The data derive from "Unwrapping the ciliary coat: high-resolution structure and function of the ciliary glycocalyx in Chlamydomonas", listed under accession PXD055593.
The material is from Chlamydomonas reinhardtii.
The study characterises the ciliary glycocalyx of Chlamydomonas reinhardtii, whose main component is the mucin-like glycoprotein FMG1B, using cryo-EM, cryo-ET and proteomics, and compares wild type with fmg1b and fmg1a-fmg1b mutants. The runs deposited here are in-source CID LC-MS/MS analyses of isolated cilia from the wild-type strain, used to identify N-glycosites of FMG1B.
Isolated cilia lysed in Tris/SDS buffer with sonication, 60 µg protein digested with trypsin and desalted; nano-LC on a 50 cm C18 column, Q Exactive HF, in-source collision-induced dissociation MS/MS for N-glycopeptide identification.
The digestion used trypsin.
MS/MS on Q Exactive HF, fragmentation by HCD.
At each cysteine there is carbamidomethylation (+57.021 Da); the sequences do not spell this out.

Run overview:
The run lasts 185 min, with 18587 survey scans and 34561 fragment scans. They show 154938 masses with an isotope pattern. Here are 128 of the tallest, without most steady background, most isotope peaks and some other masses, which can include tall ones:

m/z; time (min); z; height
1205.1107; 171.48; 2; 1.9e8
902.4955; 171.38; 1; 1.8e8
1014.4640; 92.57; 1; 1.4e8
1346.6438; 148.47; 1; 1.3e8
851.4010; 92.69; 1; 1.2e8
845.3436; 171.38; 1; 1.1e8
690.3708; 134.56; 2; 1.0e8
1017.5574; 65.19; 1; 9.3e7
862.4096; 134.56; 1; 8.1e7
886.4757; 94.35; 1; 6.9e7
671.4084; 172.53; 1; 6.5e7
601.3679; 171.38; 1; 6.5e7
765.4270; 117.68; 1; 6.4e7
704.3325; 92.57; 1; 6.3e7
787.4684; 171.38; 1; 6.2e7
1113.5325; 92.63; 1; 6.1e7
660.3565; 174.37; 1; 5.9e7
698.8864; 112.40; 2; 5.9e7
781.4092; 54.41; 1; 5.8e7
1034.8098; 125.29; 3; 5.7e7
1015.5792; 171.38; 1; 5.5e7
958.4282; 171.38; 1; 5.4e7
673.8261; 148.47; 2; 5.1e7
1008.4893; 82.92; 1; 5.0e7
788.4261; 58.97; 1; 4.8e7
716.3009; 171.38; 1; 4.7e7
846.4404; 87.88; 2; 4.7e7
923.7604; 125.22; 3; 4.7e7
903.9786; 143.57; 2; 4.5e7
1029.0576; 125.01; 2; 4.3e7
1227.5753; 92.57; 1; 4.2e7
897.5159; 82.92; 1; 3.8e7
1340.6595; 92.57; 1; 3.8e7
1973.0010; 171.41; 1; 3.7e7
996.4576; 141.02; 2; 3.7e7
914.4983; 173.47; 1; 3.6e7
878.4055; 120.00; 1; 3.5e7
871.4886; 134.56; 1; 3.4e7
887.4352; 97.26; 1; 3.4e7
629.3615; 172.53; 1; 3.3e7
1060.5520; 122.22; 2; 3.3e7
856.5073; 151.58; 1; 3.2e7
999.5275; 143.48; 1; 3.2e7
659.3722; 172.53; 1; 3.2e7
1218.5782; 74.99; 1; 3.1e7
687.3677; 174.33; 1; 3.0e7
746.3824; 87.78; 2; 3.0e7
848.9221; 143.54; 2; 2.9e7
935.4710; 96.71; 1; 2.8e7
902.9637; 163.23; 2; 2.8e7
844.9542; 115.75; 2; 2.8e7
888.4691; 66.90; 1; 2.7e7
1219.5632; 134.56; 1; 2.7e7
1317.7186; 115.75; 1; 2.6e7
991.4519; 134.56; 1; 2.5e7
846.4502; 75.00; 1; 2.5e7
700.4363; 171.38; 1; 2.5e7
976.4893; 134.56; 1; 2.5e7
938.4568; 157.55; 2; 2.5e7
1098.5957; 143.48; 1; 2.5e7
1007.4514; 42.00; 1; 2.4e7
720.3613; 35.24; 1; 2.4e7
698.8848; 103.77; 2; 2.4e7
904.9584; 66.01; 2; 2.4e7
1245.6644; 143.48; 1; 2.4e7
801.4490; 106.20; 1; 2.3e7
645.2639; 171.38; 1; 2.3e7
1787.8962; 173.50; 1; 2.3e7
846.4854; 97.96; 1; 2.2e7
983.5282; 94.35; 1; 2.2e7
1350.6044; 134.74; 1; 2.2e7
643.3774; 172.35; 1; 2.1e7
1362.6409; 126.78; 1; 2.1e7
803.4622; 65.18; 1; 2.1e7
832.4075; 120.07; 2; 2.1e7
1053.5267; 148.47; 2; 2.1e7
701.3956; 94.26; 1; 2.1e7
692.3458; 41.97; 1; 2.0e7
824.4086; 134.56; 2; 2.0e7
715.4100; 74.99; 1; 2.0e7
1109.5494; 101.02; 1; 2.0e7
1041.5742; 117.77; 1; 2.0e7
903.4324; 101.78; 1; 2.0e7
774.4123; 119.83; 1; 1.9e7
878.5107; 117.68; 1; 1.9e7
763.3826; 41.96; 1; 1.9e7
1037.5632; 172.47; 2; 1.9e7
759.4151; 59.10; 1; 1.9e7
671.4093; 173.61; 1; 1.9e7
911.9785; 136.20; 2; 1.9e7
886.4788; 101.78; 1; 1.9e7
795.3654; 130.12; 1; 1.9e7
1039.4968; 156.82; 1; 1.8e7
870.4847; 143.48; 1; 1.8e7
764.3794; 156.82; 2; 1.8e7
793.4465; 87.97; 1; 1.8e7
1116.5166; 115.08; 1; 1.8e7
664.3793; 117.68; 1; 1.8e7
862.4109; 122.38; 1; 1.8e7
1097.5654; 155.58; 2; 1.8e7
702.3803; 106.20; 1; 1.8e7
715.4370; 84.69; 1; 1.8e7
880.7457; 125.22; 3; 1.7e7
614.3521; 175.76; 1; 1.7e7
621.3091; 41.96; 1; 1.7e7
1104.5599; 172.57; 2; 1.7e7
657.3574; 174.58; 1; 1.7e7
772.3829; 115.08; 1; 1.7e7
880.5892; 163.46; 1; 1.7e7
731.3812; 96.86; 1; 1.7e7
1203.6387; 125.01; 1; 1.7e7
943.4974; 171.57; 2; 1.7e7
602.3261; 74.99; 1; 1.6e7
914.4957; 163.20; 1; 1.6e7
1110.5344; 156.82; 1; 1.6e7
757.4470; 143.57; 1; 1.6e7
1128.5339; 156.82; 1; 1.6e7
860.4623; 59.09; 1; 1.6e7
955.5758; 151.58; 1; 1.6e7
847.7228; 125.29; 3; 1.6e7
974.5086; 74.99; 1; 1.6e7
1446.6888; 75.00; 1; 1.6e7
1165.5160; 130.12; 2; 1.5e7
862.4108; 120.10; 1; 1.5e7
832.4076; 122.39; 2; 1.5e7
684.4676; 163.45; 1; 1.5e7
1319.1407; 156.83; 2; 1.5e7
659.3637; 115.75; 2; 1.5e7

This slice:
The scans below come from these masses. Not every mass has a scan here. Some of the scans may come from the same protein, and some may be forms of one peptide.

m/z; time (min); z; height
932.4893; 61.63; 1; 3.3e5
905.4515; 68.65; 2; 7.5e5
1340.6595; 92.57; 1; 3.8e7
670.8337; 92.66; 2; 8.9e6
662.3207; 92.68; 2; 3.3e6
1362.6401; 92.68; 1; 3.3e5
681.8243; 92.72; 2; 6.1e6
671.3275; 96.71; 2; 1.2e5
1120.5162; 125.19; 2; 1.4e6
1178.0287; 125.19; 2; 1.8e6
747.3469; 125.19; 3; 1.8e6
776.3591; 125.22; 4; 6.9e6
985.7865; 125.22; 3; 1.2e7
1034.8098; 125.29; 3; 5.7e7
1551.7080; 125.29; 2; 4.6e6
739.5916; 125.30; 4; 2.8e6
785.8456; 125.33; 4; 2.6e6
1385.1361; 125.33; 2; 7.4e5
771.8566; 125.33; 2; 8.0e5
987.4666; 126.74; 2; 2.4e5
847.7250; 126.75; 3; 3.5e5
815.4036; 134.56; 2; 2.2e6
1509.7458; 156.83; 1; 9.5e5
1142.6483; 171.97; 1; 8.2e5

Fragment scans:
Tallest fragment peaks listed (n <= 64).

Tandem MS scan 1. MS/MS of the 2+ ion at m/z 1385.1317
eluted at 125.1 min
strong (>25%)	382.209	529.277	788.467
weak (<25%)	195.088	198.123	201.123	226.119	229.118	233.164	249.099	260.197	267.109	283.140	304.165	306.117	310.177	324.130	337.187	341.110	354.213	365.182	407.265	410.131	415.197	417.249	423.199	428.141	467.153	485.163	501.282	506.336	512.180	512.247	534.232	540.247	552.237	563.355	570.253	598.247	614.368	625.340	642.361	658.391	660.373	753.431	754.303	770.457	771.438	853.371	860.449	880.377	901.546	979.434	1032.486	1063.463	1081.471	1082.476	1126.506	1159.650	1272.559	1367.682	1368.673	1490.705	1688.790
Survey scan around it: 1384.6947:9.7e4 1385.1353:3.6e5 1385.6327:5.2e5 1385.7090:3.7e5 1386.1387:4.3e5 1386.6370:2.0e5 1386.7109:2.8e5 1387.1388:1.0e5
ID: EVVSDEHGIDPTGTYHGDSDLQLER, fairly confident
Source protein: Tubulin beta-1/beta-2 chain (TUBB1, P04690)
Assigned peaks:
ion	m/z
y15	1688.790
y5	658.391
y7	860.449
y2	304.165
b2	229.118
y3	417.249
a2	201.123
b8	853.371
y9	1032.486
b10 iso1	1082.476
y13	1490.705
b10-H2O	1063.463
b3-H2O	310.177
b10	1081.471

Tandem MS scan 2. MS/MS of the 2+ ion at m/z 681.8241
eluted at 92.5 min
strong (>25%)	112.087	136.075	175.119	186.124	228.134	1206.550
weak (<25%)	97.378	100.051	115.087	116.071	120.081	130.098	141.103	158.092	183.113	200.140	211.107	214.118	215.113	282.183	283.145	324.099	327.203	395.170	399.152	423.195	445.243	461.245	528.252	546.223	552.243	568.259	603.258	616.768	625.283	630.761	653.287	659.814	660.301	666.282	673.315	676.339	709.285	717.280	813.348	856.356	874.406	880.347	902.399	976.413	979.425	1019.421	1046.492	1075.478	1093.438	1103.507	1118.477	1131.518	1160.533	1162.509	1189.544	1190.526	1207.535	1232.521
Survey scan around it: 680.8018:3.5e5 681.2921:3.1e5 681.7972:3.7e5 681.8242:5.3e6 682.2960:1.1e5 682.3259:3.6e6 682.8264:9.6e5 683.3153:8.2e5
ID: INVYFNEATGGR, carrying a sodium ion in place of a proton (+21.982 Da) at an undetermined site, fairly confident
Source protein: Tubulin beta-1/beta-2 chain (TUBB1, P04690)
Assigned peaks:
ion	m/z
b2	228.134
y1	175.119
imm(R-NH3)	112.087
imm(Y)	136.075
internal NV-CO	186.124
b2-NH3	211.107
a7	874.406
y9-NH3	1019.421
y1-NH3	158.092
precursor-NH3++	673.315
y11++	625.283
y8-NH3	856.356
y11-NH3	1232.521
y5	461.245
a2	200.140
y10-NH3	1118.477
y10++	568.259
internal NV	214.118
b3	327.203
y2-NH3	215.113
imm(F)	120.081
y11-NH3++	616.768
a10	1103.507
y7-NH3	709.285
b7	902.399
b10	1131.518

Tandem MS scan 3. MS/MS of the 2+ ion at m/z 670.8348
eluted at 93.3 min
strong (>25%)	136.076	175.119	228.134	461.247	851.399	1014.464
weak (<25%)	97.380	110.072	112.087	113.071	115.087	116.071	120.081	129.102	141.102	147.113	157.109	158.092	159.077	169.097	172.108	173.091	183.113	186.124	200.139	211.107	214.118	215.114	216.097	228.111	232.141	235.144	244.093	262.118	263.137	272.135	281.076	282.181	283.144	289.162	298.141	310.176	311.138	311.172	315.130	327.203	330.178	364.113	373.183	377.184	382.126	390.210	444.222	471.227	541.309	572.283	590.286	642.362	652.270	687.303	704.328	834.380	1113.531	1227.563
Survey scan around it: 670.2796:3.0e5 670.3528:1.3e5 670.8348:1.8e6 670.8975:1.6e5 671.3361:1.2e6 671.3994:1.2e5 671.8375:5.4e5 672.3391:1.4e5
Against scan 2, the neutral mass is about 21.98 Da lighter. Recurring here: scan 2's b2, b3, y1 and y5.
ID: INVYFNEATGGR, confident
Source protein: Tubulin beta-1/beta-2 chain (TUBB1, P04690)
Assigned peaks:
ion	m/z
b2	228.134
y9	1014.464
imm(Y)	136.076
y8	851.399
y5	461.247
y1	175.119
b2-NH3	211.107
y7	704.328
internal NV-CO	186.124
imm(F)	120.081
y1-NH3	158.092
a2	200.139
internal NV	214.118
internal NE	244.093
imm(R-NH3)	112.087
y3-NH3	272.135
y10	1113.531
y4-NH3	373.183
internal FN	262.118
y4	390.210
internal YF-CO	283.144
y6	590.286
b3	327.203
y3	289.162
y2-NH3	215.114
internal VY-CO	235.144
internal NVY	377.184
y11	1227.563
y7-NH3	687.303
y8-NH3	834.380
y6-H2O	572.283
y2	232.141
internal TGG	216.097
internal YF	311.138
y5-NH3	444.222
b3-NH3	310.176
y1-H2O	157.109
internal NEA	315.130
internal VY	263.137
internal TG	159.077
internal AT	173.091

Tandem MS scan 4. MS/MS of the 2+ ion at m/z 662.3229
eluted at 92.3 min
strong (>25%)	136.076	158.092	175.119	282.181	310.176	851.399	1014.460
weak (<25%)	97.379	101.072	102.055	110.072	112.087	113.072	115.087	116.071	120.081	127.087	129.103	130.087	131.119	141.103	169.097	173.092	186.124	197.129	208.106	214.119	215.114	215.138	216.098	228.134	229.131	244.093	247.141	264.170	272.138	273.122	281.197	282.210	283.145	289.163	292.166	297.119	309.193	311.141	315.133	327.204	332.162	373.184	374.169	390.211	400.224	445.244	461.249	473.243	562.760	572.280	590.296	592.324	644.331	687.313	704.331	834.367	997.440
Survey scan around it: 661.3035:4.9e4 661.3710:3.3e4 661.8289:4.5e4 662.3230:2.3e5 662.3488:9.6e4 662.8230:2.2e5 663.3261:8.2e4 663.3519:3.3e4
Against scan 3, this peptide measures about 17.02 Da lighter. The peaks in common include scan 3's y1, y3, y4, y5, y6, y7, y8 and y9. Moved by the same mass: that scan's b3 to 310.176.
ID: IN(-nh3)VYFNEATGGR, tentative
Source protein: Tubulin beta-1/beta-2 chain (TUBB1, P04690), if the peptide is right
Assigned peaks:
ion	m/z
b3	310.176
y1	175.119
a3	282.181
imm(Y)	136.076
y9	1014.460
y1-NH3	158.092
y8	851.399
y5	461.249
imm(F)	120.081
y7	704.331
imm(R-NH3)	112.087
y6	590.296
internal NEA	315.133
internal NE	244.093
y4	390.211
b3-H2O	292.166
y3	289.163
internal YF-CO	283.145
a4	445.244
y7-NH3	687.313
y2-NH3	215.114
y9-NH3	997.440
y6-H2O	572.280
internal YF	311.141
y4-NH3	373.184
y3-NH3	272.138
y8-NH3	834.367
internal NEA-H2O	297.119
b4	473.243
internal TGG	216.098
imm(E)	102.055
internal AT	173.092

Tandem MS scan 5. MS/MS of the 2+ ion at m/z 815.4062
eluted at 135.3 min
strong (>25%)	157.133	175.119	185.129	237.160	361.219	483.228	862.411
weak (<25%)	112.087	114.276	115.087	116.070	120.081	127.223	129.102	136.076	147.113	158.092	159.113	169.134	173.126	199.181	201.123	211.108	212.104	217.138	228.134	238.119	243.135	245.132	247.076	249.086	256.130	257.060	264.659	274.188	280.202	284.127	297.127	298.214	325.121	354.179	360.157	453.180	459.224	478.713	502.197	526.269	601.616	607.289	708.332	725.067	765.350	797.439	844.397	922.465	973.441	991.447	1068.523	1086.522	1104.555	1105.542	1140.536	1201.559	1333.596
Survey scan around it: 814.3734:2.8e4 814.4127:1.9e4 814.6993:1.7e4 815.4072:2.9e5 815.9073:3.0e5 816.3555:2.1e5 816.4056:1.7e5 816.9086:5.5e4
ID: AILMDLE(-h2o)PGTMDSVR, tentative / AILMD(-h2o)LEPGTMDSVR, doubtful
The site of the modification is ambiguous.
Source protein: Tubulin beta-1/beta-2 chain (TUBB1, P04690)
Assigned peaks (top candidate):
ion	m/z
y8	862.411
y1	175.119
a2	157.133
b2	185.129
y3	361.219
y1-NH3	158.092
y9	973.441
b3	298.214
y8-H2O	844.397
internal LM-CO	217.138
b3-H2O	280.202
y2	274.188
y10-H2O	1068.523
y6	708.332
y11	1201.559
b5-H2O	526.269
internal LMD	360.157
internal PGTMD	502.197
internal LM	245.132
b9	922.465
imm(R-NH3)	112.087
y10	1086.522
internal MD	247.076
internal PGT-H2O	238.119
internal PGT	256.130
y7	765.350
y9-NH3++	478.713
y4-NH3	459.224
y5	607.289

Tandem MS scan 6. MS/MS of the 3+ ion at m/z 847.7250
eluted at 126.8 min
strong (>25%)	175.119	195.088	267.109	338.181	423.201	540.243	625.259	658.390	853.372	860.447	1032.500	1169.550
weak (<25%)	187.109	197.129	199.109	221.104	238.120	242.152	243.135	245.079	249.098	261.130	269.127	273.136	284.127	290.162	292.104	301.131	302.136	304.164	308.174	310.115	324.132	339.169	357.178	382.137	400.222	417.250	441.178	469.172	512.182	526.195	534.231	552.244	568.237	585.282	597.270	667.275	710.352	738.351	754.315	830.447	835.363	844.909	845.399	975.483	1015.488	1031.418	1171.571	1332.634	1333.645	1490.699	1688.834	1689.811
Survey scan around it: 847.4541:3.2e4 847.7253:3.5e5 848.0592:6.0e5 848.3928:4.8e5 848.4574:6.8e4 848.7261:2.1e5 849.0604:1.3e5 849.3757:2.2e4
Relative to scan 1, this peptide measures about 228.10 Da lighter. The peaks in common include scan 1's y2, y3, y5, y7, y9 and y13. Moved by the same mass: that scan's b10 to 853.372 (b8 here).
ID: VSDEHGIDPTGTYHGDSDLQLER, confident
Source protein: Tubulin beta-1/beta-2 chain (TUBB1, P04690)
Assigned peaks:
ion	m/z
y9	1032.500
y1	175.119
y5	658.390
y7	860.447
y10	1169.550
internal HG	195.088
internal HGID	423.201
b6	625.259
b8	853.372
a5	540.243
internal EH	267.109
y10++	585.282
internal EH-H2O	249.098
internal EHG	324.132
internal YH-CO	273.136
y3	417.250
b3	302.136
y11 iso1	1333.645
y8	975.483
internal DLQ	357.178
internal LQ	242.152
internal PT	199.109
y11	1332.634
y15++	844.909
internal YH	301.131
internal LE	243.135
b3-H2O	284.127
b2	187.109
internal HGI	308.174
b5	568.237
b7	738.351
y3-NH3	400.222
y13	1490.699
internal SDEH	469.172
y2	304.164
internal DEH	382.137
y9-NH3	1015.488
internal HGD	310.115
a7	710.352
b8-H2O	835.363
a6	597.270
internal DE	245.079

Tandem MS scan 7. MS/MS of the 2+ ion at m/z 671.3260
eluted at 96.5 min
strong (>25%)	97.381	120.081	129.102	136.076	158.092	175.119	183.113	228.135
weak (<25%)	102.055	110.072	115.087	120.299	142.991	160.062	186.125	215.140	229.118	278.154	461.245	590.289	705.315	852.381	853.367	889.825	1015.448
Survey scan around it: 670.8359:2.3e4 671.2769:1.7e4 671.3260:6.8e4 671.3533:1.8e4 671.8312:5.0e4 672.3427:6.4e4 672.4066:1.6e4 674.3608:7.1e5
Relative to scan 3, this peptide measures about 0.98 Da heavier. Recurring here: scan 3's b2, y1, y5 and y6. Moved by the same mass: that scan's y7 to 705.315, y8 to 852.381, y9 to 1015.448.
ID: INVYFN(deam)EATGGR, confident
Source protein: Tubulin beta-1/beta-2 chain (TUBB1, P04690)
Assigned peaks:
ion	m/z
b2	228.135
y1	175.119
imm(Y)	136.076
y1-NH3	158.092
imm(F)	120.081
y7	705.315
y5	461.245
y8	852.381
y9	1015.448
y6	590.289
imm(E)	102.055

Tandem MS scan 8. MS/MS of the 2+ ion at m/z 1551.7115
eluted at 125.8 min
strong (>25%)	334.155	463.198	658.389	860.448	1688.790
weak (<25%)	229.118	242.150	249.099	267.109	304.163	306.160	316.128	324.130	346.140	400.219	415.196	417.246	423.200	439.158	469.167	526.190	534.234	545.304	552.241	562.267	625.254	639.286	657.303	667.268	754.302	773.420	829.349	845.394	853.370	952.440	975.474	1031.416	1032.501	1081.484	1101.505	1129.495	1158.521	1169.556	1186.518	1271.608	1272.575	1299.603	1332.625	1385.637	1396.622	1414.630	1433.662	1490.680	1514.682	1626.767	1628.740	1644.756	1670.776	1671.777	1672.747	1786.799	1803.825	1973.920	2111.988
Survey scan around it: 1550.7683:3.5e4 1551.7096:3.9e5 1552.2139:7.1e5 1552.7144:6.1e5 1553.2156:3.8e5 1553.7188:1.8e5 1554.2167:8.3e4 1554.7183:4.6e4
Relative to scan 1, the neutral mass is about 333.16 Da heavier. Shared peaks include that scan's y2, y3, y5, y7, y9, y13 and y15. Shifted by that mass: that scan's b2 to 562.267 (b4 here), b8 to 1186.518 (b10 here), b10 to 1414.630 (b12 here).
ID: FWEVVSDEHGIDPTGTYHGDSDLQLER, confident
Source protein: Tubulin beta-1/beta-2 chain (TUBB1, P04690)
Assigned peaks:
ion	m/z
y15	1688.790
y5	658.389
y7	860.448
b2	334.155
b3	463.198
a2	306.160
b12	1414.630
internal HGID	423.200
y15-NH3	1671.777
b4	562.267
y9	1032.501
y10	1169.556
y15-H2O	1670.776
internal WE	316.128
y16	1803.825
b10	1186.518
y18	1973.920
b9	1129.495
y11	1332.625
y13	1490.680
internal EH	267.109
internal WEV	415.196
y3	417.246
internal EHG	324.130
internal EV	229.118
internal SDEH	469.167
internal EH-H2O	249.099
y8	975.474
y3-NH3	400.219
internal LQ	242.150
internal PTGTYH	657.303
y12	1433.662
y4	545.304
a9	1101.505
y6	773.420
y2	304.163
b11	1299.603
a11	1271.608
y16-NH3	1786.799
a10	1158.521
b12-H2O	1396.622
internal DEHG	439.158

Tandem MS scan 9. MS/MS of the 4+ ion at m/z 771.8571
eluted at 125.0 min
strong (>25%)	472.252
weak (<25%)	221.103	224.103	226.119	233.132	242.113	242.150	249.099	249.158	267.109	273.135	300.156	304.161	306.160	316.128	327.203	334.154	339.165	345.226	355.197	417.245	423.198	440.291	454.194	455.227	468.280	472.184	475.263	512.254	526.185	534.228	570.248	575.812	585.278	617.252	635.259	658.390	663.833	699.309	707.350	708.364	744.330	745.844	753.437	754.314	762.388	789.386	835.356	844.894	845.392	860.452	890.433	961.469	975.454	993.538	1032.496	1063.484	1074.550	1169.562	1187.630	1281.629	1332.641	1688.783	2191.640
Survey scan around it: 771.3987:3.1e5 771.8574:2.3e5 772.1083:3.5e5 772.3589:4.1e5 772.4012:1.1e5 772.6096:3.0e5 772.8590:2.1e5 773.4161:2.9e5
ID: FWEVVS(-h2o)DEHGIDPTGTYHGDSDLQLER, doubtful / FWEVVSD(-h2o)EHGIDPTGTYHGDSDLQLER, doubtful / FWEVVSDEHGID(-h2o)PTGTYHGDSDLQLER, doubtful / FWE(-h2o)VVSDEHGIDPTGTYHGDSDLQLER, doubtful
The site of the modification is ambiguous.
Source protein: Tubulin beta-1/beta-2 chain (TUBB1, P04690), if the peptide is right
Assigned peaks (top candidate):
ion	m/z
y9	1032.496
y7	860.452
y5	658.390
y10	1169.562
a2	306.160
y10++	585.278
b7	845.392
internal HGID	423.198
y15++	844.894
y15	1688.783
b2	334.154
y3	417.245
y2	304.161
y13++	745.844

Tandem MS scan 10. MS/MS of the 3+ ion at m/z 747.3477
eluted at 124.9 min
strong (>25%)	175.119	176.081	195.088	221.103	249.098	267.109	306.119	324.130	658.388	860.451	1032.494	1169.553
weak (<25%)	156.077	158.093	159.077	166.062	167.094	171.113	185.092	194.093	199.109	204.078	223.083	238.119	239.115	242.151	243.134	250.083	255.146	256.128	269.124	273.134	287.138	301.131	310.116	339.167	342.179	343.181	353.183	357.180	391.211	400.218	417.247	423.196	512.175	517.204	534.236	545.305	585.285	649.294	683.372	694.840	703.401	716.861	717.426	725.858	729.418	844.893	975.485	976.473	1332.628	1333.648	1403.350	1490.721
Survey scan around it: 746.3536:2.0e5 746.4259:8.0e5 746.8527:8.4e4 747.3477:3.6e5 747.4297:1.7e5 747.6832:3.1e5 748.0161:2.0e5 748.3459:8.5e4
Against scan 6, this peptide measures about 301.13 Da lighter. The peaks in common include scan 6's y5, y7, y8, y9, y10, y10++, y11 and y15++. Moved by the same mass: scan 6's b5 to 267.109 (b2 here), b6 to 324.130 (b3 here).
ID: EHGIDPTGTYHGDSDLQLER, confident
Source protein: Tubulin beta-1/beta-2 chain (TUBB1, P04690)
Assigned peaks:
ion	m/z
b2-H2O	249.098
y9	1032.494
b2	267.109
y1	175.119
y5	658.388
b3	324.130
b3-H2O	306.119
y7	860.451
y10	1169.553
internal HG	195.088
b5-H2O	534.236
internal GI	171.113
y10++	585.285
y8	975.485
y3	417.247
internal YH	301.131
y11	1332.628
internal PT	199.109
y1-NH3	158.093
y15++	844.893
y2-NH3	287.138
internal HGID	423.196
a2	239.115
internal LQ	242.151
b6	649.294
internal PTG	256.128
internal YH-CO	273.134
internal DLQ	357.180
internal HG-CO	167.094
internal HGD	310.116
internal TG	159.077
internal LE	243.134
y3-NH3	400.218
y4	545.305
internal PTG-H2O	238.119

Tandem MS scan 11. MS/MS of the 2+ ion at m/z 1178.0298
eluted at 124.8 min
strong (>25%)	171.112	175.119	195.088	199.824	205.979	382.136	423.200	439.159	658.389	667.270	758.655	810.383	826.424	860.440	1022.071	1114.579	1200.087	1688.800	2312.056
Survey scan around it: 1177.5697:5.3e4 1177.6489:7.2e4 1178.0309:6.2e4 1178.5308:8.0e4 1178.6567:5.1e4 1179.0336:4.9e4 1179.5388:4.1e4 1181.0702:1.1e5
Relative to scan 10, this peptide measures about 115.02 Da heavier. The two peak together, so the shorter may have broken off the longer in the ion source. The peaks in common include scan 10's y1, y5 and y7. Moved by the same mass: scan 10's b2 to 382.136 (b3 here), b3 to 439.159 (b4 here).
ID: DEHGIDPTGTYHGDSDLQLER, fairly confident
Source protein: Tubulin beta-1/beta-2 chain (TUBB1, P04690)
Assigned peaks:
ion	m/z
y1	175.119
b4	439.159
y7	860.440
b6	667.270
internal HGID	423.200
y15	1688.800
y5	658.389
b3	382.136
internal GI	171.112
internal HG	195.088

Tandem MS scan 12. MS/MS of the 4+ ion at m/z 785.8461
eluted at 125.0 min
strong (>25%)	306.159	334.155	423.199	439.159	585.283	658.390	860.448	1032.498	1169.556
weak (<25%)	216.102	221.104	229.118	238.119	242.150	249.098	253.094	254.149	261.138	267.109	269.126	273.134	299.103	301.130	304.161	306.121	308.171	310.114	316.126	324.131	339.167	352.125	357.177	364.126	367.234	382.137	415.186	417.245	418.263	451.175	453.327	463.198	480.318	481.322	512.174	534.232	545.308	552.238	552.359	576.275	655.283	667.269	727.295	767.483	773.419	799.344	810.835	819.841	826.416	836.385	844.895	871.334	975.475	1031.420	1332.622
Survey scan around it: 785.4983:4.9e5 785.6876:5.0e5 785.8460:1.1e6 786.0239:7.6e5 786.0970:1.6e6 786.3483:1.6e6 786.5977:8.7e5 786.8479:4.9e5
Against scan 8, this peptide measures about 37.95 Da heavier. Recurring here: scan 8's y4, y5, y6, y7, y8, y9, y10 and y11.
ID: FWEVVSDEHGIDPTGTYHGDSDLQLER and a calcium ion in place of two protons (+37.947 Da), position not fixed by the fragments, fairly confident
Source protein: Tubulin beta-1/beta-2 chain (TUBB1, P04690)
Assigned peaks:
ion	m/z
y9	1032.498
y5	658.390
y7	860.448
a2	306.159
y10	1169.556
y10++	585.283
internal HGID	423.199
b2	334.155
internal EH	267.109
y8	975.475
internal EH-H2O	249.098
internal EV	229.118
y15++	844.895
y2	304.161
y3	417.245
y11	1332.622
b3	463.198
y4	545.308
internal YH	301.130
y10-H2O++	576.275
internal LQ	242.150
internal HGI	308.171
internal DLQ	357.177
internal EHG	324.131
y15-NH3++	836.385
y6	773.419
internal EHG-H2O	306.121
internal YH-CO	273.134
internal HGD	310.114

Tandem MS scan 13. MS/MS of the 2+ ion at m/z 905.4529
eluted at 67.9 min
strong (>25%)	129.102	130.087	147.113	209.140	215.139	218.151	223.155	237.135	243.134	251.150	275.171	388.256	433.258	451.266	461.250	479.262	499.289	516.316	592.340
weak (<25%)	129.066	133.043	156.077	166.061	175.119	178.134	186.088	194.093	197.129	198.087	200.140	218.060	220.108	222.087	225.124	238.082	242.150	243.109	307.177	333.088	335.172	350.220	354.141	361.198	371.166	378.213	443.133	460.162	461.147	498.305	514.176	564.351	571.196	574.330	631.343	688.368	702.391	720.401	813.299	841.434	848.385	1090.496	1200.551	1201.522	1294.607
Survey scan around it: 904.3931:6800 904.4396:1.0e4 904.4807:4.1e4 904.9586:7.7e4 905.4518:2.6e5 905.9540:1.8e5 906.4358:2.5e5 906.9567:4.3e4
ID: EIVHIQGGQCGN(deam)QIGAK, confident
Source protein: Tubulin beta-1/beta-2 chain (TUBB1, P04690)
Assigned peaks:
ion	m/z
b4	479.262
y3	275.171
a2	215.139
y1	147.113
y1-H2O	129.102
internal HI-CO	223.155
b2	243.134
y4	388.256
a4	451.266
internal VH	237.135
b4-H2O	461.250
y1-NH3	130.087
b5	592.340
internal HI	251.150
y5-NH3	499.289
y5	516.316
internal VH-CO	209.140
y2	218.151
internal IVH	350.220
internal QCGN(deam)	461.147
internal QGG	243.109
y12-NH3	1201.522
a5	564.351
internal IQ	242.150
b2-H2O	225.124
y8	848.385
internal QGGQ	371.166
y11	1090.496
imm(C(cam))	133.043
internal GA	129.066
b6	720.401
y6	631.343
internal CG	218.060
internal QG	186.088
y2-H2O	200.140
b5-H2O	574.330
b6-H2O	702.391
internal CGN(deam)	333.088
y7	688.368

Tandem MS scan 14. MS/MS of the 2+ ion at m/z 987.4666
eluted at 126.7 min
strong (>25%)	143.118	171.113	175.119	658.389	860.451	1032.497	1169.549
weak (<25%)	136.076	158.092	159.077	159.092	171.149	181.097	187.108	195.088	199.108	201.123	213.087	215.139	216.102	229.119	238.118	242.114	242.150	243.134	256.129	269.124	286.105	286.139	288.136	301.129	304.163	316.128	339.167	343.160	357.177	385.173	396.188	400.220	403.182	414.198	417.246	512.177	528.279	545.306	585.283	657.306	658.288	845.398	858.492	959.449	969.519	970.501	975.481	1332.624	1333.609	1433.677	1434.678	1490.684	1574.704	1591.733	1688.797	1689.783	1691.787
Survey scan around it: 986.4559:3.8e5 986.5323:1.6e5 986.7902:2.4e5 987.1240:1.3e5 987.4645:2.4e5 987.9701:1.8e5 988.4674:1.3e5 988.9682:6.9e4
Relative to scan 10, this peptide measures about 266.10 Da lighter. The peaks in common include scan 10's y4, y5, y7, y8, y9, y10, y10++ and y11.
ID: GIDPTGTYHGDSDLQLER, confident
Source protein: Tubulin beta-1/beta-2 chain (TUBB1, P04690)
Assigned peaks:
ion	m/z
y1	175.119
y9	1032.497
y5	658.389
y10	1169.549
a2	143.118
y7	860.451
b2	171.113
imm(Y)	136.076
y10++	585.283
internal PT	199.108
internal ID	229.119
internal HG	195.088
y11	1332.624
internal ID-CO	201.123
y3	417.246
y3-NH3	400.220
internal DLQ	357.177
internal PTG-H2O	238.118
b3	286.139
y1-NH3	158.092
y13	1490.684
y8	975.481
internal PT-H2O	181.097
internal PTG	256.129
internal LQ	242.150
internal YH	301.129
y12 iso1	1434.678
y12	1433.677
internal DP	213.087
y14	1591.733
internal LE	243.134
internal LE-CO	215.139
y4	545.306
y15	1688.797
y4-NH3	528.279
y14-NH3	1574.704
internal TG	159.077
y2	304.163

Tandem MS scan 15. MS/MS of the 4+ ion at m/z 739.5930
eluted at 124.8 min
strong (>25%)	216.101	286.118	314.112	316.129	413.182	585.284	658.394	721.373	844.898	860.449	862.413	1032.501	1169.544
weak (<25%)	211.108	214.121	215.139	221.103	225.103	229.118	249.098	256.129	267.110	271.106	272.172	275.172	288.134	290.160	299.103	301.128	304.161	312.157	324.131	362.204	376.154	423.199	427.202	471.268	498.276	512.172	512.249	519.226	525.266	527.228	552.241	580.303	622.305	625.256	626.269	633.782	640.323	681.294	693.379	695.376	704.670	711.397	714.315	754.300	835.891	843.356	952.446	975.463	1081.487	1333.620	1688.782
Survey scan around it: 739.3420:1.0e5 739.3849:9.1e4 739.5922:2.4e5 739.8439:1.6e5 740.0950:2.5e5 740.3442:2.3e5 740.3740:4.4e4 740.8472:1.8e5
Relative to scan 8, the neutral mass is about 147.07 Da lighter. The two peak together, so the shorter may have broken off the longer in the ion source. The peaks in common include scan 8's y2, y5, y7, y8, y9, y10 and y15. Moved by the same mass: scan 8's b3 to 316.129 (b2 here).
ID: WEVVSDEHGIDPTGTYHGDSDLQLER, fairly confident
Source protein: Tubulin beta-1/beta-2 chain (TUBB1, P04690)
Assigned peaks:
ion	m/z
y9	1032.501
y5	658.394
y10++	585.284
y15++	844.898
y10	1169.544
y7	860.449
b2	316.129
a2	288.134
internal HGID	423.199
y15	1688.782
y8	975.463
internal EHG	324.131
y2	304.161
internal PTG	256.129
y15-H2O++	835.891

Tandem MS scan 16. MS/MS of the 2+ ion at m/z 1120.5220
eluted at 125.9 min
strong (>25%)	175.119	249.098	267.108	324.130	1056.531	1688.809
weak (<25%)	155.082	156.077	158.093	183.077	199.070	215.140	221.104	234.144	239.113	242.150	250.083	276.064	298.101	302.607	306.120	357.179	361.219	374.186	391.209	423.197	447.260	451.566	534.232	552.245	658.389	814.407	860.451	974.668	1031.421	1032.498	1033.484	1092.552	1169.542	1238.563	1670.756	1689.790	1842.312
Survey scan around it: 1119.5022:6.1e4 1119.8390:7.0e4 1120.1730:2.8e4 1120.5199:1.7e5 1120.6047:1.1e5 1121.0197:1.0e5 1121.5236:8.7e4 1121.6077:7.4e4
Same neutral mass as scan 10, at another charge. Recurring here: that scan's b2, b3, y1, y5, y7, y9 and y10.
ID: EHGIDPTGTYHGDSDLQLER, fairly confident
Source protein: Tubulin beta-1/beta-2 chain (TUBB1, P04690)
Assigned peaks:
ion	m/z
b2-H2O	249.098
b2	267.108
b3	324.130
y1	175.119
y15	1688.809
y5	658.389
y7	860.451
b3-H2O	306.120
b5-H2O	534.232
y9	1032.498
internal LQ	242.150
y10	1169.542
b5	552.245
internal HGID	423.197
internal DLQ	357.179
y15-H2O	1670.756
y1-NH3	158.093
a2	239.113

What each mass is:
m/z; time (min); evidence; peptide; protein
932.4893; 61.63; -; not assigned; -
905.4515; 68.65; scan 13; EIVHIQGGQCGN(deam)QIGAK; TUBB1
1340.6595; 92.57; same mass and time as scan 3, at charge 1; INVYFNEATGGR; TUBB1
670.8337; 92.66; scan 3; INVYFNEATGGR; TUBB1
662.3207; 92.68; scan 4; IN(-nh3)VYFNEATGGR (uncertain); TUBB1, if the peptide is right
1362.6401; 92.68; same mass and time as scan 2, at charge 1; INVYFNEATGGR with a sodium ion in place of a proton (+21.982 Da) (unlocalised); TUBB1
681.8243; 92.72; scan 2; INVYFNEATGGR with a sodium ion in place of a proton (+21.982 Da); the site is not settled; TUBB1
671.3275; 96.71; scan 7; INVYFN(deam)EATGGR; TUBB1
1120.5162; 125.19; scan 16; EHGIDPTGTYHGDSDLQLER; TUBB1
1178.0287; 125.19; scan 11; DEHGIDPTGTYHGDSDLQLER; TUBB1
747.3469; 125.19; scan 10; EHGIDPTGTYHGDSDLQLER; TUBB1
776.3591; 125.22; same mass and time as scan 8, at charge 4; FWEVVSDEHGIDPTGTYHGDSDLQLER; TUBB1
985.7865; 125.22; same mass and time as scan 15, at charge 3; WEVVSDEHGIDPTGTYHGDSDLQLER; TUBB1
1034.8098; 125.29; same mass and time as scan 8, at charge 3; FWEVVSDEHGIDPTGTYHGDSDLQLER; TUBB1
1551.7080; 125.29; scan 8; FWEVVSDEHGIDPTGTYHGDSDLQLER; TUBB1
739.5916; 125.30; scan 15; WEVVSDEHGIDPTGTYHGDSDLQLER; TUBB1
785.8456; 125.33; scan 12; FWEVVSDEHGIDPTGTYHGDSDLQLER with a calcium ion in place of two protons (+37.947 Da); the site is not settled; TUBB1
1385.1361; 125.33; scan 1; EVVSDEHGIDPTGTYHGDSDLQLER; TUBB1
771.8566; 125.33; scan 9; FWEVVS(-h2o)DEHGIDPTGTYHGDSDLQLER (only a guess); TUBB1, if the peptide is right
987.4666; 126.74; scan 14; GIDPTGTYHGDSDLQLER; TUBB1
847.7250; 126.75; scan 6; VSDEHGIDPTGTYHGDSDLQLER; TUBB1
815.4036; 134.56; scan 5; AILMDLE(-h2o)PGTMDSVR (site uncertain); TUBB1
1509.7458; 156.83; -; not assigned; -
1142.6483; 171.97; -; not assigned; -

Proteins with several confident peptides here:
- Scans 1, 2, 3, 5, 6, 7, 8, 10, 11, 12, 13, 14, 15 and 16: 10 peptides of Tubulin beta-1/beta-2 chain (TUBB1, P04690). These scans cover residues 3-58 and 63-77 of its 443 residues. Scans 4 and 9 may belong here too.